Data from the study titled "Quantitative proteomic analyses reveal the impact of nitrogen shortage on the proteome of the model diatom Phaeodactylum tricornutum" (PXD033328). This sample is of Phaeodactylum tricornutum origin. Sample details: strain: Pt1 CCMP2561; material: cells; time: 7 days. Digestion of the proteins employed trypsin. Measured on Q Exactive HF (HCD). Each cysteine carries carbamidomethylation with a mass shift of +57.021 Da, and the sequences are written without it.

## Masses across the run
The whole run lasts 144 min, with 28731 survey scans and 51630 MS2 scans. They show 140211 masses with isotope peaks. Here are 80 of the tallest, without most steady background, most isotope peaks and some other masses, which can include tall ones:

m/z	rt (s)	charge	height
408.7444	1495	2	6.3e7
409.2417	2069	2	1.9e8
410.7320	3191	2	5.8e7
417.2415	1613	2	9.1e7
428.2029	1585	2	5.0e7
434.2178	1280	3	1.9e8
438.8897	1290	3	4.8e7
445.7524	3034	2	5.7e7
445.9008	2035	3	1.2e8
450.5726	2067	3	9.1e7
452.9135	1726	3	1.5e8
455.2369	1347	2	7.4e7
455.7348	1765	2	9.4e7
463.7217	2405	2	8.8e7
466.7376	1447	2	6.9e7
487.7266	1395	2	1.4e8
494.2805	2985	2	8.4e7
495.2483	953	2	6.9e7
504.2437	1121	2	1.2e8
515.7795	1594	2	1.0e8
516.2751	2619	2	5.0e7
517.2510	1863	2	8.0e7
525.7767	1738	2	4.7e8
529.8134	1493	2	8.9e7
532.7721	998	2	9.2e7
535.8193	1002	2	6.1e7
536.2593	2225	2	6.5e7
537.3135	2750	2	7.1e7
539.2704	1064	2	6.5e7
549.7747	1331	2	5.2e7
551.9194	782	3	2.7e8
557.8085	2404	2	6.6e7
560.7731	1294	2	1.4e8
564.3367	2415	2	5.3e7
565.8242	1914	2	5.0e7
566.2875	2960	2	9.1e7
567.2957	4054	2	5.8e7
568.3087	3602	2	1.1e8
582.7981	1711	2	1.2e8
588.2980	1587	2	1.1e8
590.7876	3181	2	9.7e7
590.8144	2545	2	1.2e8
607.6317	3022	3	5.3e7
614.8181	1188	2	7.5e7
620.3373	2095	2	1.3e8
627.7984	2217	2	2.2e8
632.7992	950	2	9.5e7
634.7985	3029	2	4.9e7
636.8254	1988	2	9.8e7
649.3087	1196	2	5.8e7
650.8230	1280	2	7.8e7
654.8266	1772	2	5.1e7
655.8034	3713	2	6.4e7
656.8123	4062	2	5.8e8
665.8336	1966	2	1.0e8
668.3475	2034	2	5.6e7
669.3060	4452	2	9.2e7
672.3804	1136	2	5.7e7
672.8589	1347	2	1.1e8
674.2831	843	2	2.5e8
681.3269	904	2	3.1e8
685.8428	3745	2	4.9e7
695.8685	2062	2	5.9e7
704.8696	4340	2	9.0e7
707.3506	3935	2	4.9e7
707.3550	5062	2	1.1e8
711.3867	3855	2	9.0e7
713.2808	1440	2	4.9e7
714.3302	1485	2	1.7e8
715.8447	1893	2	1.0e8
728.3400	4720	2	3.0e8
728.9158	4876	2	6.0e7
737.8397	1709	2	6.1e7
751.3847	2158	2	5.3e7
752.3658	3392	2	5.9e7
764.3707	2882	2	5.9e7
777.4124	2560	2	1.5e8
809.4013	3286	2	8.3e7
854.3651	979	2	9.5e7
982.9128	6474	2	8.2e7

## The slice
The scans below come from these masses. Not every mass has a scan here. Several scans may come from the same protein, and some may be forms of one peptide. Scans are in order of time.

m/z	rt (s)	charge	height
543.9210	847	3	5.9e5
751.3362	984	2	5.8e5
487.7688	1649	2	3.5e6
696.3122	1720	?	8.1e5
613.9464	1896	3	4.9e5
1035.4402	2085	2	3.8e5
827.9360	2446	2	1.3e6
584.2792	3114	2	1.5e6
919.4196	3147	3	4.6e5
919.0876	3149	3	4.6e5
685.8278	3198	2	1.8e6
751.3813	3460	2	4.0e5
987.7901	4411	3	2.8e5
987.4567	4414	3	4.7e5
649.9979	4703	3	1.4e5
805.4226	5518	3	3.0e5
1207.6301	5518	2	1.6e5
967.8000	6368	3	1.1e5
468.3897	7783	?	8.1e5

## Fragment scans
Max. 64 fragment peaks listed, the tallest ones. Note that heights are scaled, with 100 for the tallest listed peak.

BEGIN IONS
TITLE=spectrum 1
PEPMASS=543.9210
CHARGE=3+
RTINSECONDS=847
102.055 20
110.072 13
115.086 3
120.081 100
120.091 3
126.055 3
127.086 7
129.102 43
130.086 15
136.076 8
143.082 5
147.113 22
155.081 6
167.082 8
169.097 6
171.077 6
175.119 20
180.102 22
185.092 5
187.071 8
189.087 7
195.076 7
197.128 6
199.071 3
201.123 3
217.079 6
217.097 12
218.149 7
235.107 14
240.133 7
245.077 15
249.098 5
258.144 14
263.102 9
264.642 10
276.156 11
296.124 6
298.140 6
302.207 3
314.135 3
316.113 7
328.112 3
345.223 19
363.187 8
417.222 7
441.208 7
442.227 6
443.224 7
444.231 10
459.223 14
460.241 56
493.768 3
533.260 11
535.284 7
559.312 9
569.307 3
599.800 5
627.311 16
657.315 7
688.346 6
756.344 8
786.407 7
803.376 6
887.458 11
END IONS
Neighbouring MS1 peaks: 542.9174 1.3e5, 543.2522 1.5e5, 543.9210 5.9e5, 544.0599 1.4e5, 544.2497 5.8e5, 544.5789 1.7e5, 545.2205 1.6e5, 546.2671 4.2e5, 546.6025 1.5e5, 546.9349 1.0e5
Fragment matches: 120.081 -> b2-H2O++ | 460.241 -> y4 | 129.102 -> y1-H2O | 147.113 -> y1 | 102.055 -> imm. E | 627.311 -> b6 | 130.086 -> y1-NH3 | 245.077 -> int DE | 258.144 -> y2-H2O | 459.223 -> b4 | 276.156 -> y2 | 559.312 -> y5 | 756.344 -> b7 | 187.071 -> int AD | 167.082 -> int SP-H2O | 363.187 -> y3 | 441.208 -> b4-H2O | 316.113 -> int EAD | 240.133 -> b2-NH3 | 169.097 -> int PA | 197.128 -> int VP | 442.227 -> y4-H2O | 296.124 -> int PSE-H2O | 803.376 -> y7 | 688.346 -> y6 | 298.140 -> int PAE | 185.092 -> int SP | 314.135 -> int PSE
Ranked matches: {"KQDSPAEADEVPSEK": 0.90}
Protein: aspartate--tRNA ligase (PTTT1_LOCUS7921, A0A8J9TF93)

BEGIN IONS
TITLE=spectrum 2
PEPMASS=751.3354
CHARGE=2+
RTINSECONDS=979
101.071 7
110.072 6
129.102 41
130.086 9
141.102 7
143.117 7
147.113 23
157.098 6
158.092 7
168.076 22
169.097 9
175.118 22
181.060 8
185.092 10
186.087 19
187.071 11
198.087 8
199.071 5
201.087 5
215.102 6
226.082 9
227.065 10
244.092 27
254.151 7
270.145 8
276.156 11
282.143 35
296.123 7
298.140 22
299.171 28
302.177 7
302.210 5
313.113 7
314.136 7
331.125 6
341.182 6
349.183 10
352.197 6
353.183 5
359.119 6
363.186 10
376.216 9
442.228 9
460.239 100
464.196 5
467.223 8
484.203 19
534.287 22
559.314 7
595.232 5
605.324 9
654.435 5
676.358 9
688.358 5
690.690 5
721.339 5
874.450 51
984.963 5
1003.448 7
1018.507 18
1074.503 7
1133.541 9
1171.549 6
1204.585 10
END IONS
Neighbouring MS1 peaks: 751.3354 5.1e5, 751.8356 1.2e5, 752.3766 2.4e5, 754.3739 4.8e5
Compared with scan 1, this peptide measures about 128.08 Da lighter. The peaks in common include that scan's y1, y2, y3, y4, y5 and y6.
Fragment matches: 460.239 -> y4 | 129.102 -> y1-H2O | 244.092 -> b2 | 147.113 -> y1 | 298.140 -> int PAE | 484.203 -> int PAEAD | 276.156 -> y2 | 227.065 -> b2-NH3 | 363.186 -> y3 | 442.228 -> y4-H2O | 226.082 -> b2-H2O | 130.086 -> y1-NH3 | 314.136 -> int PSE | 313.113 -> b3-H2O | 101.071 -> a1 | 1003.448 -> y9 | 296.123 -> int PSE-H2O | 559.314 -> y5 | 1074.503 -> y10 | 1171.549 -> y11 | 331.125 -> b3 | 688.358 -> y6
Ranked matches: {"QDSPAEADEVPSEK": 0.99}
Protein: aspartate--tRNA ligase (PTTT1_LOCUS7921, A0A8J9TF93)

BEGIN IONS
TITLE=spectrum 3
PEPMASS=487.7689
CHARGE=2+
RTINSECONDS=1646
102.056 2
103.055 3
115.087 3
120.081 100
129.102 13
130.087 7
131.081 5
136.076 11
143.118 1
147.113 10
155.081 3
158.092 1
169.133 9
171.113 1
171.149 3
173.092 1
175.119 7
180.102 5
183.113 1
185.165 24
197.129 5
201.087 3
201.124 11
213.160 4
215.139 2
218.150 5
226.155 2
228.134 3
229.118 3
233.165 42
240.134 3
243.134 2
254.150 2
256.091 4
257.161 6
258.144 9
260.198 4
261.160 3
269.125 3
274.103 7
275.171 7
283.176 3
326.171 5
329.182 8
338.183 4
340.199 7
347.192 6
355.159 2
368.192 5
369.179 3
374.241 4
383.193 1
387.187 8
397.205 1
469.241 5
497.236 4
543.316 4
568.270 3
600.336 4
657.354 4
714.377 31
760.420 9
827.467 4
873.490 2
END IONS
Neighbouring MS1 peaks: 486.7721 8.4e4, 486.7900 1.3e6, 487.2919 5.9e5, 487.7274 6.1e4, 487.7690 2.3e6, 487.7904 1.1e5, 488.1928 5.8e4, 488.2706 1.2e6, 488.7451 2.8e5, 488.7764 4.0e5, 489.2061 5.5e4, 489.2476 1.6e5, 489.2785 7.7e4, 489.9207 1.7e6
Fragment matches: 120.081 -> imm. F | 233.165 -> a2 | 714.377 -> y8 | 129.102 -> y1-H2O | 201.124 -> y2-NH3 | 147.113 -> y1 | 169.133 -> int PV-CO | 329.182 -> y7++ | 130.087 -> y1-NH3 | 347.192 -> y3 | 218.150 -> y2 | 326.171 -> int PVE | 197.129 -> int PV | 827.467 -> y9 | 600.336 -> y6 | 543.316 -> y5 | 657.354 -> y7 | 201.087 -> int EA | 269.125 -> int GGGP | 229.118 -> int VE | 261.160 -> b2 | 155.081 -> int GP | 228.134 -> int LGG | 102.056 -> imm. E | 254.150 -> int GPV | 171.113 -> int LG | 173.092 -> int EA-CO | 143.118 -> int LG-CO | 383.193 -> int GPVE
Ranked matches: {"FLGGGPVEAK": 0.99}
Protein: ferredoxin--NADP(+) reductase (PTTT1_LOCUS13938, A0A8J9T2E6)

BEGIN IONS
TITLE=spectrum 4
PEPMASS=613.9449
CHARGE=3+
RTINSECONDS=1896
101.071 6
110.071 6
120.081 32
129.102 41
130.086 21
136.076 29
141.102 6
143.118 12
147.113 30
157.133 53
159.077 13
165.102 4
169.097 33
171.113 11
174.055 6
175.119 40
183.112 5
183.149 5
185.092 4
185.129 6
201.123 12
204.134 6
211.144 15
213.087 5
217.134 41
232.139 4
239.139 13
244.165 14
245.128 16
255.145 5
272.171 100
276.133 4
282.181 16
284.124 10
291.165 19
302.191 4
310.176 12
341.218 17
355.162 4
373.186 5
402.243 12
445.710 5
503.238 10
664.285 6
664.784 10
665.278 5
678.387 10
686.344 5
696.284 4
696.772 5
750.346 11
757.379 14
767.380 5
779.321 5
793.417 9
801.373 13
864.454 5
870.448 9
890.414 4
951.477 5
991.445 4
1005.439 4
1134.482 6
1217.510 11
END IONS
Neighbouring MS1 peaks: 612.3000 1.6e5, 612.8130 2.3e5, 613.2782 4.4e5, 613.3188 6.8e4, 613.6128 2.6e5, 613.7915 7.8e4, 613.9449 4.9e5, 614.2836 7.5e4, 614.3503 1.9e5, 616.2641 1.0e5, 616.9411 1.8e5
Fragment matches: 157.133 -> a2 | 129.102 -> y1-H2O | 120.081 -> imm. F | 147.113 -> y1 | 130.086 -> y1-NH3 | 291.165 -> y3 | 282.181 -> b3 | 801.373 -> y7-H2O | 101.071 -> imm. Q | 185.129 -> b2 | 1134.482 -> y10 | 204.134 -> y2 | 373.186 -> int PFQ | 445.710 -> y8++ | 696.772 -> y12-NH3++ | 696.284 -> y12-H2O++ | 1005.439 -> y9 | 890.414 -> y8
Ranked matches: {"ALPFQM[+15.9949]EDACRPDSGK selected as M+2": 0.90, "ALPFQ[+0.9840]M[+15.9949]EDACRPDSGK selected as M+1": 0.10}
Deamidation and a 13C precursor both add about 1 Da.
Protein: aspartate--tRNA ligase (PTTT1_LOCUS7921, A0A8J9TF93)

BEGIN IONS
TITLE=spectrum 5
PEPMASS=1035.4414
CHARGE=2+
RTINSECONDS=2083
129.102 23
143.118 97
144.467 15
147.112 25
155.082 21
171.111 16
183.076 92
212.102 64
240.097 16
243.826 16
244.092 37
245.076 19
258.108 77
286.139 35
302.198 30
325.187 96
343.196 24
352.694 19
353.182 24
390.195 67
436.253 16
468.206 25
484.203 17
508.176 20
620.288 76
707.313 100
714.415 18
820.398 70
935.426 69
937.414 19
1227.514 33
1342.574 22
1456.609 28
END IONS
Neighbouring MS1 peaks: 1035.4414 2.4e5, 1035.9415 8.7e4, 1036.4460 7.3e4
Fragment matches: 707.313 -> y6 | 143.118 -> int GI-CO | 183.076 -> b2-H2O | 258.108 -> b3 | 620.288 -> y5 | 820.398 -> y7 | 935.426 -> y8 | 390.195 -> y3 | 244.092 -> int DQ | 286.139 -> int GID | 1227.514 -> y10 | 1456.609 -> y12 | 147.112 -> y1 | 468.206 -> b5-H2O | 353.182 -> b4-H2O | 129.102 -> y1-H2O | 245.076 -> int ED | 240.097 -> b3-H2O | 171.111 -> int GI
Ranked matches: {"EAGIDQDNYEDLSTENEK": 0.99}
Protein: aspartate--tRNA ligase (PTTT1_LOCUS7921, A0A8J9TF93)

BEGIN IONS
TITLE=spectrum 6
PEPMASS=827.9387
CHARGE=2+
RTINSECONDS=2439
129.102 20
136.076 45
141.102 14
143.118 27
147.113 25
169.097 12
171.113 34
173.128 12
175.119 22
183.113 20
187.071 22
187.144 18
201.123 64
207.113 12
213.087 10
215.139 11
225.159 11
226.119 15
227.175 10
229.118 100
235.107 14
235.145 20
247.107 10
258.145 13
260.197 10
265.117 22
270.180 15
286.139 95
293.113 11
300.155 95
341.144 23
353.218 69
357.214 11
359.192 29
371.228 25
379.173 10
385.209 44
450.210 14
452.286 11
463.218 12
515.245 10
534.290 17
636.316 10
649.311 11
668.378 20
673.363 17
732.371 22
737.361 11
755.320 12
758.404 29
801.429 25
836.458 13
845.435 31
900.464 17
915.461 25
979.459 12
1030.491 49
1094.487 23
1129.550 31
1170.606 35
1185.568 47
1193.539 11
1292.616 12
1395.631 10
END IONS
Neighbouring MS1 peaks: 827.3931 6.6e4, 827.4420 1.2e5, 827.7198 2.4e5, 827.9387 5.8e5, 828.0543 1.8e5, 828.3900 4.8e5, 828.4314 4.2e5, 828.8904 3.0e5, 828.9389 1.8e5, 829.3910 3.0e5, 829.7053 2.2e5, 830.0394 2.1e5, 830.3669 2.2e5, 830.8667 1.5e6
Fragment matches: 353.218 -> b4-H2O | 1185.568 -> y11 | 171.113 -> b2 | 845.435 -> y8 | 359.192 -> y3-NH3 | 143.118 -> a2 | 147.113 -> y1 | 371.228 -> b4 | 341.144 -> int PDQ | 129.102 -> y1-H2O | 534.290 -> y5 | 270.180 -> b3 | 258.145 -> y2-NH3 | 452.286 -> b5-H2O | 649.311 -> y6
Ranked matches: {"GIVTVPDQPVDSATQK": 0.99}
Protein: aspartate--tRNA ligase (PTTT1_LOCUS7921, A0A8J9TF93)

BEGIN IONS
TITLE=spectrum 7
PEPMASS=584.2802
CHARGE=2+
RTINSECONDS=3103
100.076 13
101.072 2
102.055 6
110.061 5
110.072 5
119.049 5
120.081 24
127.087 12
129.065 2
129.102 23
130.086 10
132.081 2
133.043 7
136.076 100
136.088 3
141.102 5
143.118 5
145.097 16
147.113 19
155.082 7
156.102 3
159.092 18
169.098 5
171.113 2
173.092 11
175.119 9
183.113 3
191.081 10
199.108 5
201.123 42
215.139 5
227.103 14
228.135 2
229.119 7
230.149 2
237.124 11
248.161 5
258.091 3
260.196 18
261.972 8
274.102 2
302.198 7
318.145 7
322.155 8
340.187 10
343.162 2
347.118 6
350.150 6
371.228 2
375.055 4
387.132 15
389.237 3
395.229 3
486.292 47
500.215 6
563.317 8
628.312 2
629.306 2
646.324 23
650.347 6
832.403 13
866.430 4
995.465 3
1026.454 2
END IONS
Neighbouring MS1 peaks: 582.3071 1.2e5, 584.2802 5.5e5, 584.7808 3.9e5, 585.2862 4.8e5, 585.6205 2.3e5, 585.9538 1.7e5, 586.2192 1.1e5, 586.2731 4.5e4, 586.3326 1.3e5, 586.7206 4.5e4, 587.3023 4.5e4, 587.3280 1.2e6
Fragment matches: 136.076 -> imm. Y | 486.292 -> y4 | 129.102 -> y1-H2O | 646.324 -> y5 | 147.113 -> y1 | 159.092 -> imm. W | 260.196 -> y2 | 145.097 -> a2 | 387.132 -> int CPE | 227.103 -> int PE | 832.403 -> y6 | 173.092 -> b2 | 340.187 -> int PEL | 130.086 -> y1-NH3 | 322.155 -> int YW-CO | 155.082 -> b2-H2O | 133.043 -> imm. C(cam) | 318.145 -> b3-H2O | 500.215 -> int CPEL | 350.150 -> int YW | 102.055 -> imm. E | 347.118 -> int WC | 199.108 -> int PE-CO | 389.237 -> y3 | 258.091 -> int CP | 995.465 -> y7 | 371.228 -> y3-H2O | 628.312 -> y5-H2O
Ranked matches: {"ATYWCPELK": 0.99}
Protein: ferredoxin--NADP(+) reductase (PTTT1_LOCUS13938, A0A8J9T2E6)

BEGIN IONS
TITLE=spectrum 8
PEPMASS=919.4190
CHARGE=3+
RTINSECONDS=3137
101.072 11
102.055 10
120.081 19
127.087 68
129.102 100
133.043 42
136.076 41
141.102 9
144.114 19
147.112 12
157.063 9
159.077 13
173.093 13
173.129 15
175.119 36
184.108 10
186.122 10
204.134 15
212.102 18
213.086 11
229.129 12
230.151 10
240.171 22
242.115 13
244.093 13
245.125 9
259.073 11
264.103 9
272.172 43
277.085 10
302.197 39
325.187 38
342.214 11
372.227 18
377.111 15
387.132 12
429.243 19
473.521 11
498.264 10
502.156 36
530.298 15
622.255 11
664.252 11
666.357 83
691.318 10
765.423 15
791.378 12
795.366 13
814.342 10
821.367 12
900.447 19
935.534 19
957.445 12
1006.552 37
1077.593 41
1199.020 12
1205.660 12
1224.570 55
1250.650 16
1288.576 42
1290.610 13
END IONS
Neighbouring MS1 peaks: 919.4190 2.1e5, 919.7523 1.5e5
Fragment matches: 129.102 -> y1-H2O | 133.043 -> imm. C(cam) | 429.243 -> y5 | 120.081 -> imm. F | 372.227 -> y4 | 530.298 -> y6 | 204.134 -> y2 | 147.112 -> y1 | 101.072 -> imm. Q | 186.122 -> b2 | 102.055 -> imm. E
Ranked matches: {"KGVCSN[+0.9840]FLCDTRPGEEVQM[+15.9949]TGPAGK selected as M+1": 0.55, "KGVCSNFLCDTRPGEEVQ[+0.9840]M[+15.9949]TGPAGK selected as M+1": 0.20, "KGVCSNFLCDTRPGEEVQM[+15.9949]TGPAGK selected as M+2": 0.05, "another sequence or form": 0.20}
Deamidation and a 13C precursor both add about 1 Da.
Protein: ferredoxin--NADP(+) reductase (PTTT1_LOCUS13938, A0A8J9T2E6), if the peptide is right

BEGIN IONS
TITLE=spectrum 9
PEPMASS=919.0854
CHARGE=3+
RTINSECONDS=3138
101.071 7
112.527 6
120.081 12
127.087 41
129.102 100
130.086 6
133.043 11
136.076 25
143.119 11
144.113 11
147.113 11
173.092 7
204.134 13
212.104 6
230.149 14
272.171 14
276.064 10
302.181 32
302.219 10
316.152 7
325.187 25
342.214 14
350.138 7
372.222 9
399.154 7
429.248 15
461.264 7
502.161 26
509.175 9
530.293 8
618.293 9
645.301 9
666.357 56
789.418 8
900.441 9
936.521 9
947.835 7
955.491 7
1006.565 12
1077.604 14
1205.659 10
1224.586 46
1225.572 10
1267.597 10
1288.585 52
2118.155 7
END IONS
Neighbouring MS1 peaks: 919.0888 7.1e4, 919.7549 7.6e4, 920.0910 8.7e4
Fragment matches: 129.102 -> y1-H2O | 429.248 -> y5 | 204.134 -> y2 | 120.081 -> imm. F | 133.043 -> imm. C(cam) | 147.113 -> y1 | 372.222 -> y4 | 530.293 -> y6 | 101.071 -> imm. Q | 130.086 -> y1-NH3
Ranked matches: {"KGVCSN[+0.9840]FLCDTRPGEEVQM[+15.9949]TGPAGK": 0.40, "KGVCSNFLCDTRPGEEVQ[+0.9840]M[+15.9949]TGPAGK": 0.15, "KGVCSNFLCDTRPGEEVQM[+15.9949]TGPAGK selected as M+1": 0.05, "another sequence or form": 0.40}
Deamidation and a 13C precursor both add about 1 Da.
Protein: ferredoxin--NADP(+) reductase (PTTT1_LOCUS13938, A0A8J9T2E6), if the peptide is right

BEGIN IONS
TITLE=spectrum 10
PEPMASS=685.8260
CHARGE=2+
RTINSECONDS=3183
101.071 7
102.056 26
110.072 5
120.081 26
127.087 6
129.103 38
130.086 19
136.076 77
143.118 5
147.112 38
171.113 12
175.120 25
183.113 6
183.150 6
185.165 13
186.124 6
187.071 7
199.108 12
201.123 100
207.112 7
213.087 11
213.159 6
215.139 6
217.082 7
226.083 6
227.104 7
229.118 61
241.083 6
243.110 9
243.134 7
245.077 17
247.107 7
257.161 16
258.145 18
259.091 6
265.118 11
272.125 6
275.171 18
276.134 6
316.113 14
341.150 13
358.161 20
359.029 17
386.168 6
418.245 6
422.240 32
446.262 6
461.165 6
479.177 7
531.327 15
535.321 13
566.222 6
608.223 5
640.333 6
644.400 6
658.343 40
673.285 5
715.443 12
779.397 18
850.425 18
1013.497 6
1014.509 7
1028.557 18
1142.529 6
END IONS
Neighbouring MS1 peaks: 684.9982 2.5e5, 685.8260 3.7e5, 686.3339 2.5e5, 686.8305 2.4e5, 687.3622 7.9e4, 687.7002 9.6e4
Fragment matches: 201.123 -> a2 | 136.076 -> imm. Y | 229.118 -> b2 | 147.112 -> y1 | 129.103 -> y1-H2O | 422.240 -> y3 | 120.081 -> imm. F | 102.056 -> imm. E | 358.161 -> b3 | 130.086 -> y1-NH3 | 258.145 -> y2-NH3 | 850.425 -> y7 | 779.397 -> y6 | 275.171 -> y2 | 245.077 -> int DE | 257.161 -> y2-H2O | 316.113 -> int ADE | 535.321 -> y4 | 187.071 -> int AD | 479.177 -> int EYAD | 243.134 -> int EI | 217.082 -> int DE-CO | 101.071 -> imm. Q | 276.134 -> int FQ | 259.091 -> int EE | 241.083 -> int EE-H2O | 1142.529 -> y9 | 215.139 -> int EI-CO | 1013.497 -> y8
Ranked matches: {"VEEYADEIFQK": 0.99}
Protein: ferredoxin--NADP(+) reductase (PTTT1_LOCUS13938, A0A8J9T2E6)

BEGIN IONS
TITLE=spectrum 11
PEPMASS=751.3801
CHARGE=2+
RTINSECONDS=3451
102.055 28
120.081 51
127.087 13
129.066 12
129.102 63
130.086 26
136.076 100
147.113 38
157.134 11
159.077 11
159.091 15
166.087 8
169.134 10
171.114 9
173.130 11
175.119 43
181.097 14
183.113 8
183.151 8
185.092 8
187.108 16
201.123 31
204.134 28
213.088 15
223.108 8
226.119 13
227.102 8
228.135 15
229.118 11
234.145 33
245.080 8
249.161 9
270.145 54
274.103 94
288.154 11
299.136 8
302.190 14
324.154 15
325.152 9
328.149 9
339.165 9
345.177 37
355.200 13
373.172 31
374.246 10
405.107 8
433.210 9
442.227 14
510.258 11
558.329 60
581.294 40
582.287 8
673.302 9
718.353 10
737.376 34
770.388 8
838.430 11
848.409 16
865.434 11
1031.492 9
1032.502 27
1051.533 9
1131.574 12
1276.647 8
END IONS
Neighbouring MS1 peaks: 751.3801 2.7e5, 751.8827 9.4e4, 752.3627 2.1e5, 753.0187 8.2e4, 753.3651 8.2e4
Fragment matches: 136.076 -> imm. Y | 129.102 -> y1-H2O | 270.145 -> b3-H2O | 120.081 -> imm. F | 581.294 -> y5 | 147.113 -> y1 | 345.177 -> y3-H2O | 737.376 -> y7 | 234.145 -> y2 | 102.055 -> imm. E | 130.086 -> y1-NH3 | 848.409 -> y8-NH3 | 228.135 -> int GVA | 865.434 -> y8 | 288.154 -> b3 | 510.258 -> y4 | 433.210 -> b4-H2O | 1051.533 -> y10
Ranked matches: {"SSLYSVQGVAFESK": 0.90, "SLSYSVQGVAFESK": 0.10}
Two adjacent residues could be the other way round.
Protein: aspartate--tRNA ligase (PTTT1_LOCUS7921, A0A8J9TF93)

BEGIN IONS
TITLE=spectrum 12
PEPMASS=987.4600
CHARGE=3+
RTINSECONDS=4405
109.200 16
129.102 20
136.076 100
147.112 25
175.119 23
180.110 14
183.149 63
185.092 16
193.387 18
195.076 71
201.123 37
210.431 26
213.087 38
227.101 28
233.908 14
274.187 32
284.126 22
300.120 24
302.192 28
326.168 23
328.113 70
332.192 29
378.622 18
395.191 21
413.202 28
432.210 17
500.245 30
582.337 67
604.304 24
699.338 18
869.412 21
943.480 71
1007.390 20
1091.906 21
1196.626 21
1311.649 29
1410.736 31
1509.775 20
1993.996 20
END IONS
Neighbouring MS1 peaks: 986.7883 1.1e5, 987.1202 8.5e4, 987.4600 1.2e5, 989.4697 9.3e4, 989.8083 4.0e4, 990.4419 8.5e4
Fragment matches: 136.076 -> imm. Y | 328.113 -> b3-H2O | 582.337 -> y5 | 213.087 -> b2-H2O | 1410.736 -> y13 | 1311.649 -> y12 | 332.192 -> y3 | 147.112 -> y1 | 326.168 -> int PEV | 1196.626 -> y11 | 1509.775 -> y14 | 129.102 -> y1-H2O
Ranked matches: {"ETDIGAYNEDDPEVVDSEDGLIHIGQK selected as M+2": 0.85, "another sequence or form": 0.15}
Protein: aspartate--tRNA ligase (PTTT1_LOCUS7921, A0A8J9TF93)

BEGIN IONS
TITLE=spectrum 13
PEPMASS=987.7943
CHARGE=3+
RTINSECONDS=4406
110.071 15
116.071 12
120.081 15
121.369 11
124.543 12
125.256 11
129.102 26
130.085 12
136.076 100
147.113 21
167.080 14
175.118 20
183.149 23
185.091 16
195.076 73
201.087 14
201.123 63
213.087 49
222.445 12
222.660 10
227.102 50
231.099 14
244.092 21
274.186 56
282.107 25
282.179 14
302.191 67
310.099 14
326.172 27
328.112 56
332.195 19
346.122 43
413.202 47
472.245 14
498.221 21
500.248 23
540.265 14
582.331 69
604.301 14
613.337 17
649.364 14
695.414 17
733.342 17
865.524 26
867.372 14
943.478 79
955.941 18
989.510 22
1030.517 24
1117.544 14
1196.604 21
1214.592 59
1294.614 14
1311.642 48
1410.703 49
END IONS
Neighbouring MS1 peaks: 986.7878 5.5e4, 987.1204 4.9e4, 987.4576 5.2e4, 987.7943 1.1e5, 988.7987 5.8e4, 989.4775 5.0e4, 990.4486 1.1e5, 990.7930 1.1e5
Fragment matches: 136.076 -> imm. Y | 582.331 -> y5 | 328.112 -> b3-H2O | 1410.703 -> y13 | 213.087 -> b2-H2O | 1311.642 -> y12 | 346.122 -> b3 | 865.524 -> y8 | 129.102 -> y1-H2O | 498.221 -> b5-H2O | 147.113 -> y1 | 1196.604 -> y11 | 332.195 -> y3 | 695.414 -> y6 | 110.071 -> imm. H | 1294.614 -> y12-NH3 | 231.099 -> b2 | 540.265 -> int PEVVD | 130.085 -> y1-NH3
Ranked matches: {"ETDIGAYNEDDPEVVDSEDGLIHIGQK selected as M+3": 0.85, "another sequence or form": 0.15}
Protein: aspartate--tRNA ligase (PTTT1_LOCUS7921, A0A8J9TF93)

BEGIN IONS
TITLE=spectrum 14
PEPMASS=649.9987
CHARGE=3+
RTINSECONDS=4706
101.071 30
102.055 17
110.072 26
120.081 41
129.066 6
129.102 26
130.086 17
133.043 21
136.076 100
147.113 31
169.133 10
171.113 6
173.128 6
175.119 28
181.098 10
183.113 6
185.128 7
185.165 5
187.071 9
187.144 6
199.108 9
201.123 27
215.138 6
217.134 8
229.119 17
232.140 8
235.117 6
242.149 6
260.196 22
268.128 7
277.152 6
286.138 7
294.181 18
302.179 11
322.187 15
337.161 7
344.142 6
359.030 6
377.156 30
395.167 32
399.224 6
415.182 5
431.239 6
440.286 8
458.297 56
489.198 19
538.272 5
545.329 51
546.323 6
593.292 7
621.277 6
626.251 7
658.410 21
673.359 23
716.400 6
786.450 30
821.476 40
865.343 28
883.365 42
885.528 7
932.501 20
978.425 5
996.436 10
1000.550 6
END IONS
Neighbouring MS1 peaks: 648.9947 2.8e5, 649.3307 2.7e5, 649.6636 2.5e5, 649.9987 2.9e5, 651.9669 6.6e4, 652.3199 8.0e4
Fragment matches: 136.076 -> imm. Y | 458.297 -> y4 | 545.329 -> y5 | 883.365 -> b7 | 120.081 -> imm. F | 821.476 -> y7 | 395.167 -> b3 | 147.113 -> y1 | 101.071 -> imm. Q | 377.156 -> b3-H2O | 865.343 -> b7-H2O | 201.123 -> int LS | 129.102 -> y1-H2O | 110.072 -> imm. H | 260.196 -> y2 | 658.410 -> y6 | 932.501 -> y8-NH3 | 489.198 -> int PFED | 130.086 -> y1-NH3 | 229.119 -> int DL | 102.055 -> a1 | 181.098 -> int PT-H2O | 996.436 -> b8 | 199.108 -> int PT | 440.286 -> y4-H2O | 286.138 -> int SPT | 268.128 -> int SPT-H2O | 621.277 -> b5-H2O | 399.224 -> int LSPT | 277.152 -> int YL | 171.113 -> int PT-CO | 242.149 -> int LQ | 215.138 -> int TL | 187.144 -> int TL-CO | 235.117 -> int HP | 173.128 -> int LS-CO | 183.113 -> int LS-H2O | 978.425 -> b8-H2O
Ranked matches: {"EQHPFEDLQYLSPTLK selected as M+3": 0.99}
Protein: aspartate--tRNA ligase (PTTT1_LOCUS7921, A0A8J9TF93)

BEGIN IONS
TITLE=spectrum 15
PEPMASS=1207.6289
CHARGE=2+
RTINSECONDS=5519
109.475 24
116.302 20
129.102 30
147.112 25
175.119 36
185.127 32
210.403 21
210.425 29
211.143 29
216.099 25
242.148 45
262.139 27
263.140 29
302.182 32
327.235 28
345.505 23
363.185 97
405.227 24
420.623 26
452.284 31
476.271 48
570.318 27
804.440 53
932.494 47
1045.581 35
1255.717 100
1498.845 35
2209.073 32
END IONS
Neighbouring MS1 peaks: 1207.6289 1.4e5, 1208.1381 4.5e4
Fragment matches: 1255.717 -> y11 | 363.185 -> y3 | 804.440 -> y7 | 476.271 -> y4 | 932.494 -> y8 | 242.148 -> b3 | 1045.581 -> y9 | 185.127 -> b2 | 452.284 -> int PLIQ | 129.102 -> y1-H2O | 211.143 -> int PL | 262.139 -> y2 | 147.112 -> y1
Ranked matches: {"LAGIGQDNFGDAPLIQSQIITDK": 0.90}
Protein: aspartate--tRNA ligase (PTTT1_LOCUS7921, A0A8J9TF93)

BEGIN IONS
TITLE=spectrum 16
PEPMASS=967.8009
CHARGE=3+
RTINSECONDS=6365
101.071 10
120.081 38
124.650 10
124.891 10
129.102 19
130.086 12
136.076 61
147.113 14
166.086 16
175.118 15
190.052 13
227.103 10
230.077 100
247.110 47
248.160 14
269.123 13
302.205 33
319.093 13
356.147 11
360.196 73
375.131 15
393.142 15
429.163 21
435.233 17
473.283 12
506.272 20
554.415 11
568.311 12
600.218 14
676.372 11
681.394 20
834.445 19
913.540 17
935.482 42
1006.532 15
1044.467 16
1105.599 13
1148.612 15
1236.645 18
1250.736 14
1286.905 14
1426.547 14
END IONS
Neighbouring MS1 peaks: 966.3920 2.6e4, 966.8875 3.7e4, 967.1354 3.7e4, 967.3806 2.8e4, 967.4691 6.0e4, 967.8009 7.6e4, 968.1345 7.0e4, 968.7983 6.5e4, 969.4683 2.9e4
Fragment matches: 360.196 -> b3 | 136.076 -> imm. Y | 247.110 -> b2 | 935.482 -> y9 | 429.163 -> int PDTD | 506.272 -> y4 | 834.445 -> y8 | 1236.645 -> y12 | 435.233 -> y3 | 1006.532 -> y10 | 175.118 -> y1 | 1105.599 -> y11 | 676.372 -> y6 | 356.147 -> int PEE
Ranked matches: {"VM[+15.9949]LMPEENPDTDYIMVATGTGIAPYR selected as M+1": 0.85, "VM[+15.9949]LMPEEN[+0.9840]PDTDYIMVATGTGIAPYR": 0.05}
Deamidation and a 13C precursor both add about 1 Da.
Protein: ferredoxin--NADP(+) reductase (PTTT1_LOCUS13938, A0A8J9T2E6)

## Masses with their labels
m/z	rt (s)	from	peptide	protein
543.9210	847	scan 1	KQDSPAEADEVPSEK	aspartate--tRNA ligase (A0A8J9TF93)
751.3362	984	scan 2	QDSPAEADEVPSEK	aspartate--tRNA ligase (A0A8J9TF93)
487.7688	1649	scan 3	FLGGGPVEAK	ferredoxin--NADP(+) reductase (A0A8J9T2E6)
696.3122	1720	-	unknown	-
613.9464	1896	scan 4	ALPFQM[+15.9949]EDACRPDSGK selected as M+2	aspartate--tRNA ligase (A0A8J9TF93)
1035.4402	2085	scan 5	EAGIDQDNYEDLSTENEK	aspartate--tRNA ligase (A0A8J9TF93)
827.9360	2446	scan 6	GIVTVPDQPVDSATQK	aspartate--tRNA ligase (A0A8J9TF93)
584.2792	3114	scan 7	ATYWCPELK	ferredoxin--NADP(+) reductase (A0A8J9T2E6)
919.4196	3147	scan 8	KGVCSN[+0.9840]FLCDTRPGEEVQM[+15.9949]TGPAGK selected as M+1 (uncertain)	ferredoxin--NADP(+) reductase (A0A8J9T2E6), if the peptide is right
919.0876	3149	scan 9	KGVCSN[+0.9840]FLCDTRPGEEVQM[+15.9949]TGPAGK (only a guess)	ferredoxin--NADP(+) reductase (A0A8J9T2E6), if the peptide is right
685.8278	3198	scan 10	VEEYADEIFQK	ferredoxin--NADP(+) reductase (A0A8J9T2E6)
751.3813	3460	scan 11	SSLYSVQGVAFESK	aspartate--tRNA ligase (A0A8J9TF93)
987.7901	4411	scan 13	ETDIGAYNEDDPEVVDSEDGLIHIGQK selected as M+3	aspartate--tRNA ligase (A0A8J9TF93)
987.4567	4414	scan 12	ETDIGAYNEDDPEVVDSEDGLIHIGQK selected as M+2	aspartate--tRNA ligase (A0A8J9TF93)
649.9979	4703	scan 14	EQHPFEDLQYLSPTLK selected as M+3	aspartate--tRNA ligase (A0A8J9TF93)
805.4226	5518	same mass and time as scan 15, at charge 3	LAGIGQDNFGDAPLIQSQIITDK	aspartate--tRNA ligase (A0A8J9TF93)
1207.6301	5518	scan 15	LAGIGQDNFGDAPLIQSQIITDK	aspartate--tRNA ligase (A0A8J9TF93)
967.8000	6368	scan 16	VM[+15.9949]LMPEENPDTDYIMVATGTGIAPYR selected as M+1	ferredoxin--NADP(+) reductase (A0A8J9T2E6)
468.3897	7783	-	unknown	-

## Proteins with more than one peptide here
- Scans 1, 2, 4, 5, 6, 11, 12, 13, 14 and 15: 9 peptides of aspartate--tRNA ligase (PTTT1_LOCUS7921, A0A8J9TF93). These scans cover residues 27-41, 78-100, 139-152, 179-194, 212-254, 408-423 and 435-452 of its 579 residues.
- Scans 3, 7, 10 and 16: 4 peptides of ferredoxin--NADP(+) reductase (PTTT1_LOCUS13938, A0A8J9T2E6). These scans cover residues 3-12, 119-127, 159-184 and 258-268 of its 320 residues. Scans 8 and 9 may belong here too.